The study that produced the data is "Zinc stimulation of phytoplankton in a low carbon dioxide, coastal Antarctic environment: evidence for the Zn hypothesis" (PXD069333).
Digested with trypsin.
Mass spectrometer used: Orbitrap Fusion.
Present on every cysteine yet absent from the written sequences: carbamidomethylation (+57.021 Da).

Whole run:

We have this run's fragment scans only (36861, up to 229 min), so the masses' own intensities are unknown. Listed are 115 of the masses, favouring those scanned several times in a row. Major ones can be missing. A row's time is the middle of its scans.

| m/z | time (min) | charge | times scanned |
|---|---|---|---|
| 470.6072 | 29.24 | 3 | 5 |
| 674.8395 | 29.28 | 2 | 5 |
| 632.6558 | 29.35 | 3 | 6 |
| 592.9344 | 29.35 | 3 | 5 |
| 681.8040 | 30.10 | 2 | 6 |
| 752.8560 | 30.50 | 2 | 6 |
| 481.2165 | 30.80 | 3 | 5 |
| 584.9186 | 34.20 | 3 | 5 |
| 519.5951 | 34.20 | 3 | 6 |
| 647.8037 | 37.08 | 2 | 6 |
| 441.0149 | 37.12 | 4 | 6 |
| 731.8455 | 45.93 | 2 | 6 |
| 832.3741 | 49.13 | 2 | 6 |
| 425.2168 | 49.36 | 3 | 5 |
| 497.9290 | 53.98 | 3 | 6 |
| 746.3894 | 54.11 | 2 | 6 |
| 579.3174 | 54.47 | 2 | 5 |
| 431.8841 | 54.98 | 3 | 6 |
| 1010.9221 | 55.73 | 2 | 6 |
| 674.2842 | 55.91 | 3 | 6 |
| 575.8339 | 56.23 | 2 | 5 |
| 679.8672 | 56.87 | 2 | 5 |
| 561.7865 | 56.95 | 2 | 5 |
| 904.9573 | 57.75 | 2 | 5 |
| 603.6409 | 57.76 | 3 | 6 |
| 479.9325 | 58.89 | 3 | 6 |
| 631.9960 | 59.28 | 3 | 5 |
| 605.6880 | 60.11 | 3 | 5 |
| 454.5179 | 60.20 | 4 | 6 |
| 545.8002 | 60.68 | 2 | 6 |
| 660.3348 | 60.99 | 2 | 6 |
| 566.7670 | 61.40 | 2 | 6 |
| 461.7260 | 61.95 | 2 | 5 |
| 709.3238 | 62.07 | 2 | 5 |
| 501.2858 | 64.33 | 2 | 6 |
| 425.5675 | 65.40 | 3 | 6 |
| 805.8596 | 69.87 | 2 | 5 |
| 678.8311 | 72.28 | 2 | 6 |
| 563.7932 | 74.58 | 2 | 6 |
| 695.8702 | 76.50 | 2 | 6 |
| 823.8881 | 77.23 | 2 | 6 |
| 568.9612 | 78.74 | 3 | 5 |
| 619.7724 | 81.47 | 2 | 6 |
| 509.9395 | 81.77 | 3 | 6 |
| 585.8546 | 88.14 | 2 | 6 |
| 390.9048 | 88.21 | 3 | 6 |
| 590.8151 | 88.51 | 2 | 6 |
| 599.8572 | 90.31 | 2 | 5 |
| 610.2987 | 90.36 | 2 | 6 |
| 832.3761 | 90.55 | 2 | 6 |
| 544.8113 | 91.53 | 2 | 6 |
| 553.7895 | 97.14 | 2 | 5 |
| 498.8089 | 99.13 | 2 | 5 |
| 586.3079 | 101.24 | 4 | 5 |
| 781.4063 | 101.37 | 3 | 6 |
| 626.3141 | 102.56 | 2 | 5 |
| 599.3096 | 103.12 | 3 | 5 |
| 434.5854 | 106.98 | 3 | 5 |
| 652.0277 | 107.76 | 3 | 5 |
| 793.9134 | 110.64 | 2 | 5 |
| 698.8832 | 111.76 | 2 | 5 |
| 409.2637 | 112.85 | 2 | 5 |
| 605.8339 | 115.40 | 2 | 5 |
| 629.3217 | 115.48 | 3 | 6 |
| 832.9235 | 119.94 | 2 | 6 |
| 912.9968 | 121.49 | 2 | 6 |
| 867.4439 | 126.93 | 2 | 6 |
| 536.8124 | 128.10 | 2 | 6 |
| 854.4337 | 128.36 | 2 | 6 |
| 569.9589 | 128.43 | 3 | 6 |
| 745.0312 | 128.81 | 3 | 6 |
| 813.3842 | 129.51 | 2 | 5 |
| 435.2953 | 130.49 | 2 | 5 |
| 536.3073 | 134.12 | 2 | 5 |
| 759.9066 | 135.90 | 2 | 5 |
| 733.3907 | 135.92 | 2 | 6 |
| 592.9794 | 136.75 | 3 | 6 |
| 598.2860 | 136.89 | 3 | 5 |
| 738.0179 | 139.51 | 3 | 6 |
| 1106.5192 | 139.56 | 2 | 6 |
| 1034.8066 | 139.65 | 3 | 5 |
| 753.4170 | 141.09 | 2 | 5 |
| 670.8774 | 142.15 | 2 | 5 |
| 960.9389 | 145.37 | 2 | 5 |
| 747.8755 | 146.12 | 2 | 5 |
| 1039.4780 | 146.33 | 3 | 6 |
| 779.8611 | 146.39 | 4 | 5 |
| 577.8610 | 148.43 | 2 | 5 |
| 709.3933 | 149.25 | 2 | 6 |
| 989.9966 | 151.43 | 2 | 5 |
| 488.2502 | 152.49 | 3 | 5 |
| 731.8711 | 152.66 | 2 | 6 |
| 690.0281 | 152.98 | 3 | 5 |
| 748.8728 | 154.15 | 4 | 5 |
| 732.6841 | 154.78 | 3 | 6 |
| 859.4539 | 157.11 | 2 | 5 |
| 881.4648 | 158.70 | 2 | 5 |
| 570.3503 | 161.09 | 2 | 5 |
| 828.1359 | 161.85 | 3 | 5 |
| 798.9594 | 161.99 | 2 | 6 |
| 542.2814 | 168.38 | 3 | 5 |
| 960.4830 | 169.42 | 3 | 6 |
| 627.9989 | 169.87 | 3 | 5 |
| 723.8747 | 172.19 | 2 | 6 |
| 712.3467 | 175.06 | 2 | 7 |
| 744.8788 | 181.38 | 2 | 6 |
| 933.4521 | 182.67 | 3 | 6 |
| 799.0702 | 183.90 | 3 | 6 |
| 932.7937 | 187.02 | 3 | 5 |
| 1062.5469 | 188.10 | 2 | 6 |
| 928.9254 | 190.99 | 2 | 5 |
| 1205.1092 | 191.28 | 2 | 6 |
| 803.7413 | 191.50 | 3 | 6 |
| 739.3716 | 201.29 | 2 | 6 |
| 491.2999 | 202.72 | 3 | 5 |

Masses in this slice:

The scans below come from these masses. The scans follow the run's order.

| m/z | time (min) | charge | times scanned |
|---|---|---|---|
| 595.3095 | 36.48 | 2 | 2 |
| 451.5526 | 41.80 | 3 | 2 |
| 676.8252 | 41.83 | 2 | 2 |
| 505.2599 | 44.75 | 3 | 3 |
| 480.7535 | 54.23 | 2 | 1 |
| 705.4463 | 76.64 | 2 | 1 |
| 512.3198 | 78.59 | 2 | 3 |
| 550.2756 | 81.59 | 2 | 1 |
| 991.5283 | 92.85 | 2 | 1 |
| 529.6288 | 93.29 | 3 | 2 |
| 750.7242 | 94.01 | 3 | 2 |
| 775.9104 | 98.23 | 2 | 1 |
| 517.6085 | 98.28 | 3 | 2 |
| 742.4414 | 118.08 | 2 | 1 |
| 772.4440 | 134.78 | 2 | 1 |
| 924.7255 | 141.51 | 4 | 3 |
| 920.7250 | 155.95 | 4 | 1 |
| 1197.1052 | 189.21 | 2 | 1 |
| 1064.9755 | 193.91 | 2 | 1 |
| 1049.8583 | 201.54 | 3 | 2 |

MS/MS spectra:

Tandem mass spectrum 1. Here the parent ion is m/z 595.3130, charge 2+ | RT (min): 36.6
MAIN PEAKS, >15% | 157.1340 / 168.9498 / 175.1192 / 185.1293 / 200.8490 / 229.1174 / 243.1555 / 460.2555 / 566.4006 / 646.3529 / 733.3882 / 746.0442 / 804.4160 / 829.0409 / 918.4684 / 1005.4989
Fragment ions: a(2) 157.1340, y(1) 175.1192, b(2) 185.1293, y(4) 460.2555, y(6) 646.3529, y(7) 733.3882, y(8) 804.4160, y(10) 918.4684, y(11) 1005.4989
Peptide call: LASGGASSVAVDR
P(correct): 99%
Competing matches: n/a

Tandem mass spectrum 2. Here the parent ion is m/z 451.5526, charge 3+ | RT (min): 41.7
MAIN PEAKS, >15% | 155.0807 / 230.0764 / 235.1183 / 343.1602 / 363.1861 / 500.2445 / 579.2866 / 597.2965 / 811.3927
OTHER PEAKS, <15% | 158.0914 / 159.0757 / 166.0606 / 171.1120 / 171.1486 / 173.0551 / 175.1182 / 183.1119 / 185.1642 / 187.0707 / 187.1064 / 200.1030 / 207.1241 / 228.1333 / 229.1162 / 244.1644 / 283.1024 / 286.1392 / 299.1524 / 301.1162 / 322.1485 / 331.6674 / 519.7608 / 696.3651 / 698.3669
Fragment ions: internal-AD-CO 159.0757, internal-GL 171.1120, internal-DG 173.0551, internal-AD 187.0707, b(3) 200.1030, internal-PH-CO 207.1241, internal-GGL 228.1333, internal-LD 229.1162, internal-DGG 230.0764, internal-PH 235.1183, internal-GLD 286.1392, y(5)++ 299.1524, internal-PHS 322.1485, internal-DGGL 343.1602, y(3) 363.1861, y(4) 500.2445, y(10)++ 519.7608, y(5)-H2O 579.2866, y(5) 597.2965, y(6) 696.3651, y(7) 811.3927
Peptide call: GAADGGLDVPHSEK
P(correct): 75%
Competing matches: n/a

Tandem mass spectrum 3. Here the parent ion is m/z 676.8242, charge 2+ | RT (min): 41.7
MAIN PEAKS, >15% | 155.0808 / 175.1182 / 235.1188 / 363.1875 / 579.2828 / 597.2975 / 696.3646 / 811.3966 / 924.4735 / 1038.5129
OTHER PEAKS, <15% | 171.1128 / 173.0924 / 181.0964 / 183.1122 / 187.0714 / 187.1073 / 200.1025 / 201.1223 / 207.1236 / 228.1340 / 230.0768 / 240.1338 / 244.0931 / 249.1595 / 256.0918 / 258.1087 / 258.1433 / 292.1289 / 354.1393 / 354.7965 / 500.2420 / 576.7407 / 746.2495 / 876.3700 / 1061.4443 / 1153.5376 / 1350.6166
Fragment ions: internal-GL 171.1128, internal-AD 187.0714, b(3) 200.1025, internal-PH-CO 207.1236, internal-GGL 228.1340, internal-DGG 230.0768, internal-PH 235.1188, internal-ADG 244.0931, internal-AAD 258.1087, y(2)-H2O 258.1433, b(5)-H2O 354.1393, y(3) 363.1875, y(4) 500.2420, y(5)-H2O 579.2828, y(5) 597.2975, y(6) 696.3646, y(7) 811.3966, y(8) 924.4735, y(10) 1038.5129, y(11) 1153.5376
Peptide call: GAADGGLDVPHSEK
P(correct): 75%
Competing matches: n/a

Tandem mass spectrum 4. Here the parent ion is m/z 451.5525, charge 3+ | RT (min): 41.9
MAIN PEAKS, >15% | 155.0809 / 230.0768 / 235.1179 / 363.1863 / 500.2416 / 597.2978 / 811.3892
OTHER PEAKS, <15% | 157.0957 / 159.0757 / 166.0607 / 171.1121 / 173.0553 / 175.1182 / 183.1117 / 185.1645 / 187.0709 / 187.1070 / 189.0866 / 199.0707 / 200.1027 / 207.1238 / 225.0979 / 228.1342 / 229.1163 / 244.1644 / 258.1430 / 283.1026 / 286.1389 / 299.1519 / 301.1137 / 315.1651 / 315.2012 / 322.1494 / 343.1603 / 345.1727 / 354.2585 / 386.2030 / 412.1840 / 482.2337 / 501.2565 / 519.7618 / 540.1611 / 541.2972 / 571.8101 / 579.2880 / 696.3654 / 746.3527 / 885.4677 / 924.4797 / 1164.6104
Fragment ions: internal-AD-CO 159.0757, internal-GL 171.1121, internal-DG 173.0553, internal-AD 187.0709, b(3) 200.1027, internal-PH-CO 207.1238, internal-HS 225.0979, internal-GGL 228.1342, internal-LD 229.1163, internal-DGG 230.0768, internal-PH 235.1179, y(2)-H2O 258.1430, internal-GLD 286.1389, y(5)++ 299.1519, internal-ADGG 301.1137, internal-PHS 322.1494, internal-DGGL 343.1603, y(3)-H2O 345.1727, y(3) 363.1863, y(4)-H2O 482.2337, y(4) 500.2416, y(10)++ 519.7618, y(5)-H2O 579.2880, y(5) 597.2978, y(6) 696.3654, y(7) 811.3892, y(8) 924.4797
Peptide call: GAADGGLDVPHSEK
P(correct): 75%
Competing matches: n/a

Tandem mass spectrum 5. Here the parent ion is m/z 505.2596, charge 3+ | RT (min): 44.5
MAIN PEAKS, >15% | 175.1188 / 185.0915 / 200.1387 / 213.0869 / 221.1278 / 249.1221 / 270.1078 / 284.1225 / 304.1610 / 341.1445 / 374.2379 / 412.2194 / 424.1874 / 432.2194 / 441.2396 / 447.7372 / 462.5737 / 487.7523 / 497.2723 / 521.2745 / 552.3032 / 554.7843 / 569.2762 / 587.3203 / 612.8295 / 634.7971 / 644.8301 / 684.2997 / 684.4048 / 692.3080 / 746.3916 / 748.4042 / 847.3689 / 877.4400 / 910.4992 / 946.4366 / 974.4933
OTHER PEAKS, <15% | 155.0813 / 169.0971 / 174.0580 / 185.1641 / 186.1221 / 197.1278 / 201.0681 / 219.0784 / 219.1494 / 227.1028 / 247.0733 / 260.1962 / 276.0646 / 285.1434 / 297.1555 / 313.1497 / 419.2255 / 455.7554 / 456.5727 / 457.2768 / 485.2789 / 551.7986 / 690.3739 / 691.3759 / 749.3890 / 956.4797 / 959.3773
Fragment ions: y(2) 260.1962, a(4) 313.1497, b(4) 341.1445, y(4) 374.2379, y(10)-CH4SO++ 455.7554, y(5)-CH4SO 457.2768, y(14)+++ 462.5737, y(10)++ 487.7523, y(5) 521.2745, y(11)++ 551.7986, y(12)++ 587.3203, y(13)-CH4SO++ 612.8295, y(13)++ 644.8301, y(7) 691.3759, y(9) 877.4400, y(10)-CH4SO 910.4992, y(10)-H2O 956.4797, y(10) 974.4933
Peptide call: AGPDAKPDAGLM(+15.99)GGIK
P(correct): 99%
Competing matches: n/a

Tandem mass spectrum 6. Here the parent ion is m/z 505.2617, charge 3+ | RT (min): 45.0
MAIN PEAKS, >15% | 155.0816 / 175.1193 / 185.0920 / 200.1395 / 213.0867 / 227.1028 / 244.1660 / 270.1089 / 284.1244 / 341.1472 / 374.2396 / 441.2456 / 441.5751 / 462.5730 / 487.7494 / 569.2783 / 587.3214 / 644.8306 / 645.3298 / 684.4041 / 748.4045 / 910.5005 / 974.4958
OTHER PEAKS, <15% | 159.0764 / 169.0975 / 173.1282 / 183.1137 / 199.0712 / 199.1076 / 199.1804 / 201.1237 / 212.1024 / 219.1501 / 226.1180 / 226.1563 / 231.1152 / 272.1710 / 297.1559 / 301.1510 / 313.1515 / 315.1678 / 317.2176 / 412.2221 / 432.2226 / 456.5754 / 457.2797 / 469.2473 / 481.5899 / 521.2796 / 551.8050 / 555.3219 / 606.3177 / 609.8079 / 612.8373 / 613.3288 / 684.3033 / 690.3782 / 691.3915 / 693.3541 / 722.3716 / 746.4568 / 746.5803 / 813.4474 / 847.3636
The same precursor as scan 5. Shared peaks include that scan's y(5), y(7), y(10), y(10)++, y(11)++, y(12)++, y(13)++ and y(14)+++.
Fragment ions: b(3) 226.1180, internal-GPD 270.1089, internal-PDA 284.1244, a(4) 313.1515, internal-DAK 315.1678, y(3) 317.2176, b(4) 341.1472, y(4) 374.2396, y(5)-CH4SO 457.2797, y(14)+++ 462.5730, y(10)++ 487.7494, y(5) 521.2796, y(11)++ 551.8050, y(12)-CH4SO++ 555.3219, y(12)++ 587.3214, y(13)++ 644.8306, y(13)++ M+1 645.3298, y(7) 691.3915, y(14)++ 693.3541, y(9)-CH4SO 813.4474, y(10)-CH4SO 910.5005, y(10) 974.4958
Peptide call: AGPDAKPDAGLM(+15.99)GGIK
P(correct): 99%
Competing matches: n/a

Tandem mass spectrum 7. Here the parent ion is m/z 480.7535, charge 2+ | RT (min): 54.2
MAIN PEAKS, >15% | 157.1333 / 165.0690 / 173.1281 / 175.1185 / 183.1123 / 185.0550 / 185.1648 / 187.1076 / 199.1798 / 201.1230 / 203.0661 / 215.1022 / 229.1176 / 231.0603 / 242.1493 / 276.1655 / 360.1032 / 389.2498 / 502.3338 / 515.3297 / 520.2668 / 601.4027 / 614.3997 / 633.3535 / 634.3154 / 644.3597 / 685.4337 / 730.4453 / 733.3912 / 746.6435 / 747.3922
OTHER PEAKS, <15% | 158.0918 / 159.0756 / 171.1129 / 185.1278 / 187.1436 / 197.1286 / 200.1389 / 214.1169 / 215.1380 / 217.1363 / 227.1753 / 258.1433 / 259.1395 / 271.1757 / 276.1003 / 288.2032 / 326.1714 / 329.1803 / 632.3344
Fragment ions: y(1)-NH3 158.0918, y(1) 175.1185, a(2) 203.0661, b(2) 231.0603, y(2)-NH3 259.1395, y(2) 276.1655, b(3) 360.1032, y(3) 389.2498, y(4) 502.3338, y(5) 601.4027, y(6) 730.4453
Peptide call: DDEVLITR
P(correct): 99%
Competing matches: n/a

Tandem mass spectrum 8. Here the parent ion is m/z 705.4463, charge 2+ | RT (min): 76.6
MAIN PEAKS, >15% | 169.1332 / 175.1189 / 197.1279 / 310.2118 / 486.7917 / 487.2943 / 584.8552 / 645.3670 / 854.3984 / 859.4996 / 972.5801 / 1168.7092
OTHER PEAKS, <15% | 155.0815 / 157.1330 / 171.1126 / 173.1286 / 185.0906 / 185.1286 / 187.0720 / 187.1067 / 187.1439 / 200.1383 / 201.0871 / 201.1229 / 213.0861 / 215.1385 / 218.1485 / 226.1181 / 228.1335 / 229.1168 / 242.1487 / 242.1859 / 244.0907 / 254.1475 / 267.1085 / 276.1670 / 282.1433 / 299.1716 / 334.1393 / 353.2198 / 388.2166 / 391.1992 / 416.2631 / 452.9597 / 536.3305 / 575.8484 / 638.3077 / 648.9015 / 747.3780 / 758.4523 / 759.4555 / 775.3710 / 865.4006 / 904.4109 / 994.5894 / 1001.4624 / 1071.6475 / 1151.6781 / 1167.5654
Fragment ions: internal-PV-CO 169.1332, y(1) 175.1189, internal-IT-CO 187.1439, internal-PV 197.1279, internal-IN-CO 200.1383, internal-LD-CO 201.1229, internal-IT 215.1385, internal-IN 228.1335, internal-LD 229.1168, b(2) 242.1859, internal-PVI 310.2118, y(8)++ 486.7917, y(8)++ M+1 487.2943, y(9)++ 536.3305, y(10)-H2O++ 575.8484, y(10)++ 584.8552, y(5) 645.3670, y(11)++ 648.9015, y(6) 758.4523, y(7) 859.4996, y(8) 972.5801, y(9) 1071.6475, y(10)-NH3 1151.6781, y(10) 1168.7092
Peptide call: IKPVITINKLDR
P(correct): 99%
Competing matches: n/a

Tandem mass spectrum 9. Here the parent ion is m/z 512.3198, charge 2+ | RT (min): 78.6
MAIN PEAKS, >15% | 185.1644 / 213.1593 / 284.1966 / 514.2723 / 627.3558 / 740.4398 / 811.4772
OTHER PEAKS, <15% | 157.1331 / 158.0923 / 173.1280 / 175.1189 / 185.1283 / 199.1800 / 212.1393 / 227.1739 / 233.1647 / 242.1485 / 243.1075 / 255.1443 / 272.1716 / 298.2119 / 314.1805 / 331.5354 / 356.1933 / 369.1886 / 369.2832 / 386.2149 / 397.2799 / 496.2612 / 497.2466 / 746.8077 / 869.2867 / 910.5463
Fragment ions: internal-AI-CO 157.1331, y(1)-NH3 158.0923, y(1) 175.1189, internal-AI 185.1283, a(2) 185.1644, internal-II-CO 199.1800, b(2) 213.1593, internal-II 227.1739, internal-IQ 242.1485, internal-QN 243.1075, y(2)-NH3 255.1443, y(2) 272.1716, b(3) 284.1966, internal-AII 298.2119, y(5)++ 314.1805, internal-IQN 356.1933, y(3)-NH3 369.1886, a(4) 369.2832, y(3) 386.2149, b(4) 397.2799, y(4)-H2O 496.2612, y(4)-NH3 497.2466, y(4) 514.2723, y(5) 627.3558, y(6) 740.4398, y(7) 811.4772, y(8) 910.5463
Peptide call: LVAIIQNPR
P(correct): 99%
Competing matches: n/a

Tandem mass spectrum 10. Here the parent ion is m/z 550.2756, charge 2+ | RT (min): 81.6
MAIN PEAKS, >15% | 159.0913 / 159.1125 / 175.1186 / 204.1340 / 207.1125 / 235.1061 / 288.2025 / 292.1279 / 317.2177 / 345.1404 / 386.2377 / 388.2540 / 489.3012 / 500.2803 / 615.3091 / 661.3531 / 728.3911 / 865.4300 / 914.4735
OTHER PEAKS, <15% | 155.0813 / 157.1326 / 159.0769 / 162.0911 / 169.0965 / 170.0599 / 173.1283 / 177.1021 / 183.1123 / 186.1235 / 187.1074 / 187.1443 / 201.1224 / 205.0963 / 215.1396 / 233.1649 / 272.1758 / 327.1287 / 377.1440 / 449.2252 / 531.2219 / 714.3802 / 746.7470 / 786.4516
Fragment ions: internal-GF-CO 177.1021, y(2)-H2O 186.1235, y(2)-NH3 187.1074, y(2) 204.1340, internal-GF 205.0963, a(2) 207.1125, b(2) 235.1061, b(3) 292.1279, y(3) 317.2177, internal-GDTA 345.1404, internal-GFGD 377.1440, y(4) 388.2540, y(5) 489.3012, y(7) 661.3531, y(9) 865.4300
Peptide call: YAGFGDTAIGK
P(correct): 99%
Competing matches: n/a

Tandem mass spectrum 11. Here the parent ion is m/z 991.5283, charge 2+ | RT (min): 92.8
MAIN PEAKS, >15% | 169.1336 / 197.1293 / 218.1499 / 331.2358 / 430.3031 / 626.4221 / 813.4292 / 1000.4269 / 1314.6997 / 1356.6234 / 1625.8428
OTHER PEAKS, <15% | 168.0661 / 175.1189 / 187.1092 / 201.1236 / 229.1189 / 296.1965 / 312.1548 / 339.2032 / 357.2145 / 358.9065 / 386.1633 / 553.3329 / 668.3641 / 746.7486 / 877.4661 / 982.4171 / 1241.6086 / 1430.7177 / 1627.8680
Fragment ions: internal-PV-CO 169.1336, internal-PV 197.1293, a(2) 201.1236, y(2) 218.1499, b(2) 229.1189, internal-PVV 296.1965, internal-PVD 312.1548, y(3) 331.2358, b(3)-H2O 339.2032, b(3) 357.2145, y(4) 430.3031, b(5) 553.3329, y(6) 626.4221, b(6) 668.3641, y(16)++ 813.4292, y(17)++ 877.4661, b(12) 1241.6086, y(13) 1314.6997, b(13) 1356.6234, y(16) 1625.8428
Peptide call: DLKPVDTENGTADPVVLAK
P(correct): 99%
Competing matches: n/a

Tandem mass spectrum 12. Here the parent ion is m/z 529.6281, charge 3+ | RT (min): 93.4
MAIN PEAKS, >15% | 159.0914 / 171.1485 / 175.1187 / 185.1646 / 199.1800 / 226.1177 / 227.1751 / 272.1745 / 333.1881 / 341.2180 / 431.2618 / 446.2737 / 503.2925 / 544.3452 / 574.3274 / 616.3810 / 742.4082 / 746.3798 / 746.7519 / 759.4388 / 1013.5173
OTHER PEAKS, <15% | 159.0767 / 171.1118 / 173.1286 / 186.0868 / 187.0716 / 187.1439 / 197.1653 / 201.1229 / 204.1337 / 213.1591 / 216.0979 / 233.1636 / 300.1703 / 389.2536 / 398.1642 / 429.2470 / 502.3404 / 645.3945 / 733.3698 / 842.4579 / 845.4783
Fragment ions: internal-TG 159.0767, internal-IG 171.1118, y(1) 175.1187, internal-QG 186.0868, internal-DA 187.0716, internal-II-CO 199.1800, internal-PQ 226.1177, internal-II 227.1751, y(3) 333.1881, internal-IIGG 341.2180, b(3) 389.2536, internal-PQGD 398.1642, y(4)-NH3 429.2470, internal-FIIG 431.2618, y(4) 446.2737, b(4) 502.3404, y(5) 503.2925, y(6) 574.3274, b(6) 616.3810, y(8) 746.3798
Peptide call: KFIIGGPQGDAGLTGR
P(correct): 99%
Competing matches: n/a

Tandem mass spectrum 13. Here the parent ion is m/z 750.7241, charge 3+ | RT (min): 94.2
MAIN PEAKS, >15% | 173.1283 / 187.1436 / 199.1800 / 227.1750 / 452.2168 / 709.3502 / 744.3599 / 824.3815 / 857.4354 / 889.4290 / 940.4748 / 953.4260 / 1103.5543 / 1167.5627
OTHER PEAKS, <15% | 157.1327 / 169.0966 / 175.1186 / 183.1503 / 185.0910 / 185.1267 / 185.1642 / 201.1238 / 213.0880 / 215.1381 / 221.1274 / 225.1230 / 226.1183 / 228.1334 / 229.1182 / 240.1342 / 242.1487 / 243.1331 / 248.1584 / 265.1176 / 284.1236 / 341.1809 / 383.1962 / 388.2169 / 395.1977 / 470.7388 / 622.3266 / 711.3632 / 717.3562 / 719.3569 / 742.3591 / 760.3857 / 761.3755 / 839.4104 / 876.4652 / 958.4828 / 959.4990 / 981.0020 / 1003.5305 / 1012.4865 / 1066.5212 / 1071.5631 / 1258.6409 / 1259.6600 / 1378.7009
Fragment ions: a(2) 199.1800, b(2) 227.1750, internal-GIG 228.1334, y(2) 248.1584, internal-PDK 341.1809, y(4)-CH4SO 388.2169, y(3) 395.1977, y(4) 452.2168, y(6) 622.3266, y(7) 709.3502, y(8)-CH4SO 760.3857, y(8) 824.3815, y(9)-CH4SO 889.4290, y(9) 953.4260, y(10) 1066.5212, y(11)-CH4SO 1103.5543, y(11) 1167.5627
Peptide call: LIPDKANNTLTIEDSGIGM(+15.99)TK at M+3
P(correct): 80%
Competing matches: LIPDKANN(+0.98)TLTIEDSGIGM(+15.99)TK at M+2 (10%); LIPDKAN(+0.98)NTLTIEDSGIGM(+15.99)TK at M+2 (5%)

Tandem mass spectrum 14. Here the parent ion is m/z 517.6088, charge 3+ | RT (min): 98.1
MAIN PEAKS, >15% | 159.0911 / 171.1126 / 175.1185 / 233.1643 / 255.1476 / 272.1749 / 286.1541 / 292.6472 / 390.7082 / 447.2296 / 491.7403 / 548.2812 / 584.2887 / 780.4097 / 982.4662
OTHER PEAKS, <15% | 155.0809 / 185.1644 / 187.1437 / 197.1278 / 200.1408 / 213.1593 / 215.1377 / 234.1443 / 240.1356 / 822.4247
Fragment ions: imm(W) 159.0911, b(2) 171.1126, y(1) 175.1185, internal-PV 197.1278, internal-VW 286.1541, y(5)++ 292.6472, y(7)++ 390.7082, y(4) 447.2296, y(9)++ 491.7403, y(10)++ 548.2812, y(5) 584.2887, y(7) 780.4097, y(9) 982.4662
Peptide call: AVVWISDPVHGNTR
P(correct): 99%
Competing matches: n/a

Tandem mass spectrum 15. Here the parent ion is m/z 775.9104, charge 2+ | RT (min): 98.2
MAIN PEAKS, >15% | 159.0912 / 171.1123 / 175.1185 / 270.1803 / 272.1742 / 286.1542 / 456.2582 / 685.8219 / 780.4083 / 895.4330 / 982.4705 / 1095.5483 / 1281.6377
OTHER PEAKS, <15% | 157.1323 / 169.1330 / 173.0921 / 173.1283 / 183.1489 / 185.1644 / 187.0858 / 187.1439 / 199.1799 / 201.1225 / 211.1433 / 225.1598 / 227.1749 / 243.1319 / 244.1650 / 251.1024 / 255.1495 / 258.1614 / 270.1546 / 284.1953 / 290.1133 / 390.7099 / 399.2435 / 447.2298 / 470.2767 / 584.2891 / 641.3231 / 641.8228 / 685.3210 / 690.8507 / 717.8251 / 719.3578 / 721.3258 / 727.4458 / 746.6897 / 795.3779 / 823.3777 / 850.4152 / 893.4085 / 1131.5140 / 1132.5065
Same neutral mass as scan 14, at another charge and at about the same time. Shared peaks include scan 14's b(2), y(1), y(4), y(5), y(7), y(7)++ and y(9).
Fragment ions: imm(W) 159.0912, b(2) 171.1123, internal-IS-CO 173.1283, y(1) 175.1185, internal-IS 201.1225, internal-VW-CO 258.1614, b(3) 270.1803, internal-VW 286.1542, y(7)++ 390.7099, y(4) 447.2298, b(4) 456.2582, y(5) 584.2891, y(11)++ 641.3231, y(12)++ 690.8507, y(7) 780.4083, y(8) 895.4330, y(9) 982.4705, y(10) 1095.5483, y(11) 1281.6377
Peptide call: AVVWISDPVHGNTR
P(correct): 99%
Competing matches: n/a

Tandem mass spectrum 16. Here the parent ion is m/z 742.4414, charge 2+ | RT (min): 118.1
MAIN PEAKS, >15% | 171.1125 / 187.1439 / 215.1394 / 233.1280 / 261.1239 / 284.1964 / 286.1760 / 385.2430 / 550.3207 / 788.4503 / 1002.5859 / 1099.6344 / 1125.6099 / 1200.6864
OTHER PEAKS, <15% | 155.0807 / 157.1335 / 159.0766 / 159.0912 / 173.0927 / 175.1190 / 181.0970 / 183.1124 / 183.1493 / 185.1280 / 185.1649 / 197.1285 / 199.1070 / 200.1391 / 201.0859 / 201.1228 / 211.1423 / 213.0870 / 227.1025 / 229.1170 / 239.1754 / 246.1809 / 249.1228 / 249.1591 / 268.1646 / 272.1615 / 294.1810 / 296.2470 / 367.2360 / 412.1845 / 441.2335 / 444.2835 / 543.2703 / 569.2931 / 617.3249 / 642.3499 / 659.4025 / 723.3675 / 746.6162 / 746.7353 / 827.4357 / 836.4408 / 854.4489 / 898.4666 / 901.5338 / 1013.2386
Fragment ions: internal-TA-H2O 155.0807, internal-AL-CO 157.1335, b(2) 171.1125, internal-TA 173.0927, internal-TP-H2O 181.0970, internal-AL 185.1280, internal-LT-CO 187.1439, internal-LT-H2O 197.1285, internal-TP 199.1070, internal-LT 215.1394, y(2) 246.1809, internal-ALT-H2O 268.1646, b(3) 284.1964, internal-ALT 286.1760, b(4)-H2O 367.2360, b(4) 385.2430, internal-PTIE 441.2335, y(10)++ 550.3207, internal-PTIEQ 569.2931, y(6) 659.4025, y(7) 788.4503, y(8) 901.5338, y(9) 1002.5859, y(10) 1099.6344, b(11) 1125.6099, y(11) 1200.6864
Peptide call: VALTPTIEQTALVK
P(correct): 99%
Competing matches: n/a

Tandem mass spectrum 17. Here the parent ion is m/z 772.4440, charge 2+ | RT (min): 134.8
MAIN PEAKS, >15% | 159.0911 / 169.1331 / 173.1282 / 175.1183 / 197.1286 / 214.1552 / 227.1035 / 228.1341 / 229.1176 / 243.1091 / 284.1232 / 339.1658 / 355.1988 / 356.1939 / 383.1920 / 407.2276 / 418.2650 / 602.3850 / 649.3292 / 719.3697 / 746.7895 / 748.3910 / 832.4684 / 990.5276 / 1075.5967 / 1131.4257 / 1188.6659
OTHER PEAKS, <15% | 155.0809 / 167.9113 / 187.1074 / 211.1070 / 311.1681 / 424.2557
Fragment ions: internal-SV 187.1074, b(2)-NH3 211.1070, b(2) 228.1341, internal-NQ 243.1091, b(3)-NH3 339.1658, b(3) 356.1939, y(4) 418.2650, y(6) 602.3850, y(8) 832.4684, y(11) 1075.5967
Peptide call: LNQIGSVTEAITAVK
P(correct): 90%
Competing matches: n/a

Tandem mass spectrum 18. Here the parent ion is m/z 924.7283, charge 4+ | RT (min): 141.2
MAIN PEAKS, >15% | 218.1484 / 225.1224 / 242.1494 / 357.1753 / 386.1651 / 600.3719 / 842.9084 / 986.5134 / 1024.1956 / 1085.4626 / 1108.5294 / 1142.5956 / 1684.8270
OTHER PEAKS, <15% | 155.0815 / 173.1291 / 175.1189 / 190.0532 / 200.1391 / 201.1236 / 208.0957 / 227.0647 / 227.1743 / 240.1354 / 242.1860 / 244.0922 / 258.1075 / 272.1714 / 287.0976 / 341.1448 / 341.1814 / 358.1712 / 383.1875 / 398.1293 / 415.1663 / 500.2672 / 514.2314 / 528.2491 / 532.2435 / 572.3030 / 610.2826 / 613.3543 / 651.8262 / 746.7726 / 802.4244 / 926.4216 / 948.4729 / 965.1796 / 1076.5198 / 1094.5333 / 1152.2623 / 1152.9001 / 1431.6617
Fragment ions: internal-PG 155.0815, y(2)-H2O 200.1391, y(2)-NH3 201.1236, y(2) 218.1484, b(2)-NH3 225.1224, internal-LL 227.1743, b(2) 242.1494, internal-LK 242.1860, internal-QD 244.0922, internal-DNG 287.0976, internal-PDK 341.1814, b(3) 357.1753, internal-DNGV 386.1651, b(5) 528.2491, internal-PSM(+15.99)TV 532.2435, y(6) 600.3719, b(6)-NH3 610.2826, y(12)++ 651.8262, y(8) 802.4244, y(16)++ 842.9084, y(27)+++ 948.4729, y(21)++ 1108.5294, y(11) 1142.5956, y(33)+++ 1152.2623, y(13) 1431.6617, y(16) 1684.8270
Peptide call: LQDNGVLLEGSLLKPSM(+15.99)TVPGVECPDKSDPATIAK
P(correct): 90%
Competing matches: n/a

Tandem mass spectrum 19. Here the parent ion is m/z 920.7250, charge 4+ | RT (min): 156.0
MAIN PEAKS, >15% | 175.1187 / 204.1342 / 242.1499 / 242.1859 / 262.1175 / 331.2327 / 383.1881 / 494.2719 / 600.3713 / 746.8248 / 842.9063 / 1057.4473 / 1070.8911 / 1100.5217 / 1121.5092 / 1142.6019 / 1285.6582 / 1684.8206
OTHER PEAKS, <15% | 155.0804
Against scan 18, this peptide measures about 16.01 Da lighter. The peaks in common include scan 18's b(2), y(6), y(11), y(16) and y(16)++. Moved by the same mass, divided by the ion's charge: that scan's y(21)++ to 1100.5217.
Fragment ions: internal-PG 155.0804, b(2) 242.1499, internal-LK 242.1859, y(3) 331.2327, y(6) 600.3713, y(16)++ 842.9063, y(21)++ 1100.5217, y(11) 1142.6019, y(16) 1684.8206
Peptide call: LQDNGVLLEGSLLKPSMTVPGVECPDKSDPATIAK
P(correct): 60%
Competing matches: n/a

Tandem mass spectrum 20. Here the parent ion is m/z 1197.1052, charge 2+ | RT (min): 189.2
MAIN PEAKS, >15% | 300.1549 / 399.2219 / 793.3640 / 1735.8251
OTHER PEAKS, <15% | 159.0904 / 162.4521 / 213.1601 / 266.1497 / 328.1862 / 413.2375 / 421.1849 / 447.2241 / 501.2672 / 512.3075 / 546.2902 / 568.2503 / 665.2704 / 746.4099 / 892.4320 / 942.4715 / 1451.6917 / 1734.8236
Fragment ions: b(2) 213.1601, internal-IDA 300.1549, b(3) 328.1862, b(4) 399.2219, internal-IDAL 413.2375, y(4) 421.1849, internal-DALF 447.2241, b(5) 512.3075, y(5) 568.2503, y(8) 793.3640, y(9) 892.4320, y(18) 1734.8236, y(18) M+1 1735.8251
Peptide call: VIDALFPSVLGGTCAVPGAFGCGK
P(correct): 90%
Competing matches: n/a

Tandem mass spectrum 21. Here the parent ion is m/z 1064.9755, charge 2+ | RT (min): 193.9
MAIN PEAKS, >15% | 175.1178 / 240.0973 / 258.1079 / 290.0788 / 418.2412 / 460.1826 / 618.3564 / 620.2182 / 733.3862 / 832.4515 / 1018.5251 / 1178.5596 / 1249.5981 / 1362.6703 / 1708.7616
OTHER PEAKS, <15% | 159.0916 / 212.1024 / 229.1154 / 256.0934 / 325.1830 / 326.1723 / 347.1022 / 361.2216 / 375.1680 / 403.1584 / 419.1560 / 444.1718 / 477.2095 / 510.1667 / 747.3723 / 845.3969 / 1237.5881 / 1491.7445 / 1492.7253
Fragment ions: imm(W) 159.0916, y(1) 175.1178, b(2)-H2O 240.0973, b(2) 258.1079, internal-CE 290.0788, internal-GCE 347.1022, y(3) 361.2216, b(3)-H2O 403.1584, y(4) 418.2412, b(4)-H2O 460.1826, internal-YGCE 510.1667, y(6) 618.3564, b(5)-H2O 620.2182, y(7) 733.3862, y(8) 832.4515, y(9) 1018.5251, y(10) 1178.5596, y(11) 1249.5981, y(12) 1362.6703, y(13) 1491.7445, y(15) 1708.7616
Peptide call: EQYGCEIACWVDSIGSVR
P(correct): 99%
Competing matches: n/a

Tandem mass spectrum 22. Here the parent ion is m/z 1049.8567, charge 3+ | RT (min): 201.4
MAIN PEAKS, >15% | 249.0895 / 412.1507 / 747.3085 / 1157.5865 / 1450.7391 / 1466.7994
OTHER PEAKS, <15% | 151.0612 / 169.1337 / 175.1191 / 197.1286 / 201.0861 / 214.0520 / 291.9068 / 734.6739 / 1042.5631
Fragment ions: internal-VP-CO 169.1337, internal-VP 197.1286, internal-AE 201.0861, b(2) 249.0895, b(3) 412.1507, y(9) 1042.5631, y(10) 1157.5865, y(13) 1466.7994
Peptide call: TM(+15.99)YVETDVQGELAEVPVLDFVVNHEGLK
P(correct): 60%
Competing matches: n/a

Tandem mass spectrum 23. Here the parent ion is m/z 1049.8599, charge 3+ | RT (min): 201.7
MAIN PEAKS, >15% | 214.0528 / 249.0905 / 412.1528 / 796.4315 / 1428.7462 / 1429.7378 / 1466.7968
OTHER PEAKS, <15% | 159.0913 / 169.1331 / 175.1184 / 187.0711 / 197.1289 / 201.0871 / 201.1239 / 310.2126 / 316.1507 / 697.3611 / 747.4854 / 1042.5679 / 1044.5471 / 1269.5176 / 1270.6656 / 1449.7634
Fragment ions: internal-VP-CO 169.1331, internal-GE 187.0711, internal-VP 197.1289, internal-AE 201.0871, b(2) 249.0905, internal-PVL 310.2126, internal-TDV 316.1507, b(3) 412.1528, y(6) 697.3611, y(7) 796.4315, y(9) 1042.5679, b(11) 1269.5176, y(11) 1270.6656, y(13)-NH3 1449.7634, y(13) 1466.7968
Peptide call: TM(+15.99)YVETDVQGELAEVPVLDFVVNHEGLK
P(correct): 90%
Competing matches: n/a

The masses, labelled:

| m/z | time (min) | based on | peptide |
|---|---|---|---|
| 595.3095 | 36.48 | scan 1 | LASGGASSVAVDR |
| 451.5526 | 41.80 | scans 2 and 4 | GAADGGLDVPHSEK (uncertain) |
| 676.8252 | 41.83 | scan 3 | GAADGGLDVPHSEK (uncertain) |
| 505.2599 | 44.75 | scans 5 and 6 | AGPDAKPDAGLM(+15.99)GGIK |
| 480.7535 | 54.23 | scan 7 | DDEVLITR |
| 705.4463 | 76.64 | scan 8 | IKPVITINKLDR |
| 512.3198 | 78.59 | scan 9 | LVAIIQNPR |
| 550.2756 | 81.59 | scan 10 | YAGFGDTAIGK |
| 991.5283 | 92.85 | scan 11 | DLKPVDTENGTADPVVLAK |
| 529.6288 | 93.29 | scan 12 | KFIIGGPQGDAGLTGR |
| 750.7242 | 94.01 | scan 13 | LIPDKANNTLTIEDSGIGM(+15.99)TK at M+3 (uncertain) |
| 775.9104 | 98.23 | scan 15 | AVVWISDPVHGNTR |
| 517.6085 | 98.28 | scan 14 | AVVWISDPVHGNTR |
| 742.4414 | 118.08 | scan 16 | VALTPTIEQTALVK |
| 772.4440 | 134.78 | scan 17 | LNQIGSVTEAITAVK |
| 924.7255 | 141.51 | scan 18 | LQDNGVLLEGSLLKPSM(+15.99)TVPGVECPDKSDPATIAK |
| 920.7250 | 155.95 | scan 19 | LQDNGVLLEGSLLKPSMTVPGVECPDKSDPATIAK (uncertain) |
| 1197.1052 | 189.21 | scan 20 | VIDALFPSVLGGTCAVPGAFGCGK |
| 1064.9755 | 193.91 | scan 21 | EQYGCEIACWVDSIGSVR |
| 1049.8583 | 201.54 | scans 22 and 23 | TM(+15.99)YVETDVQGELAEVPVLDFVVNHEGLK |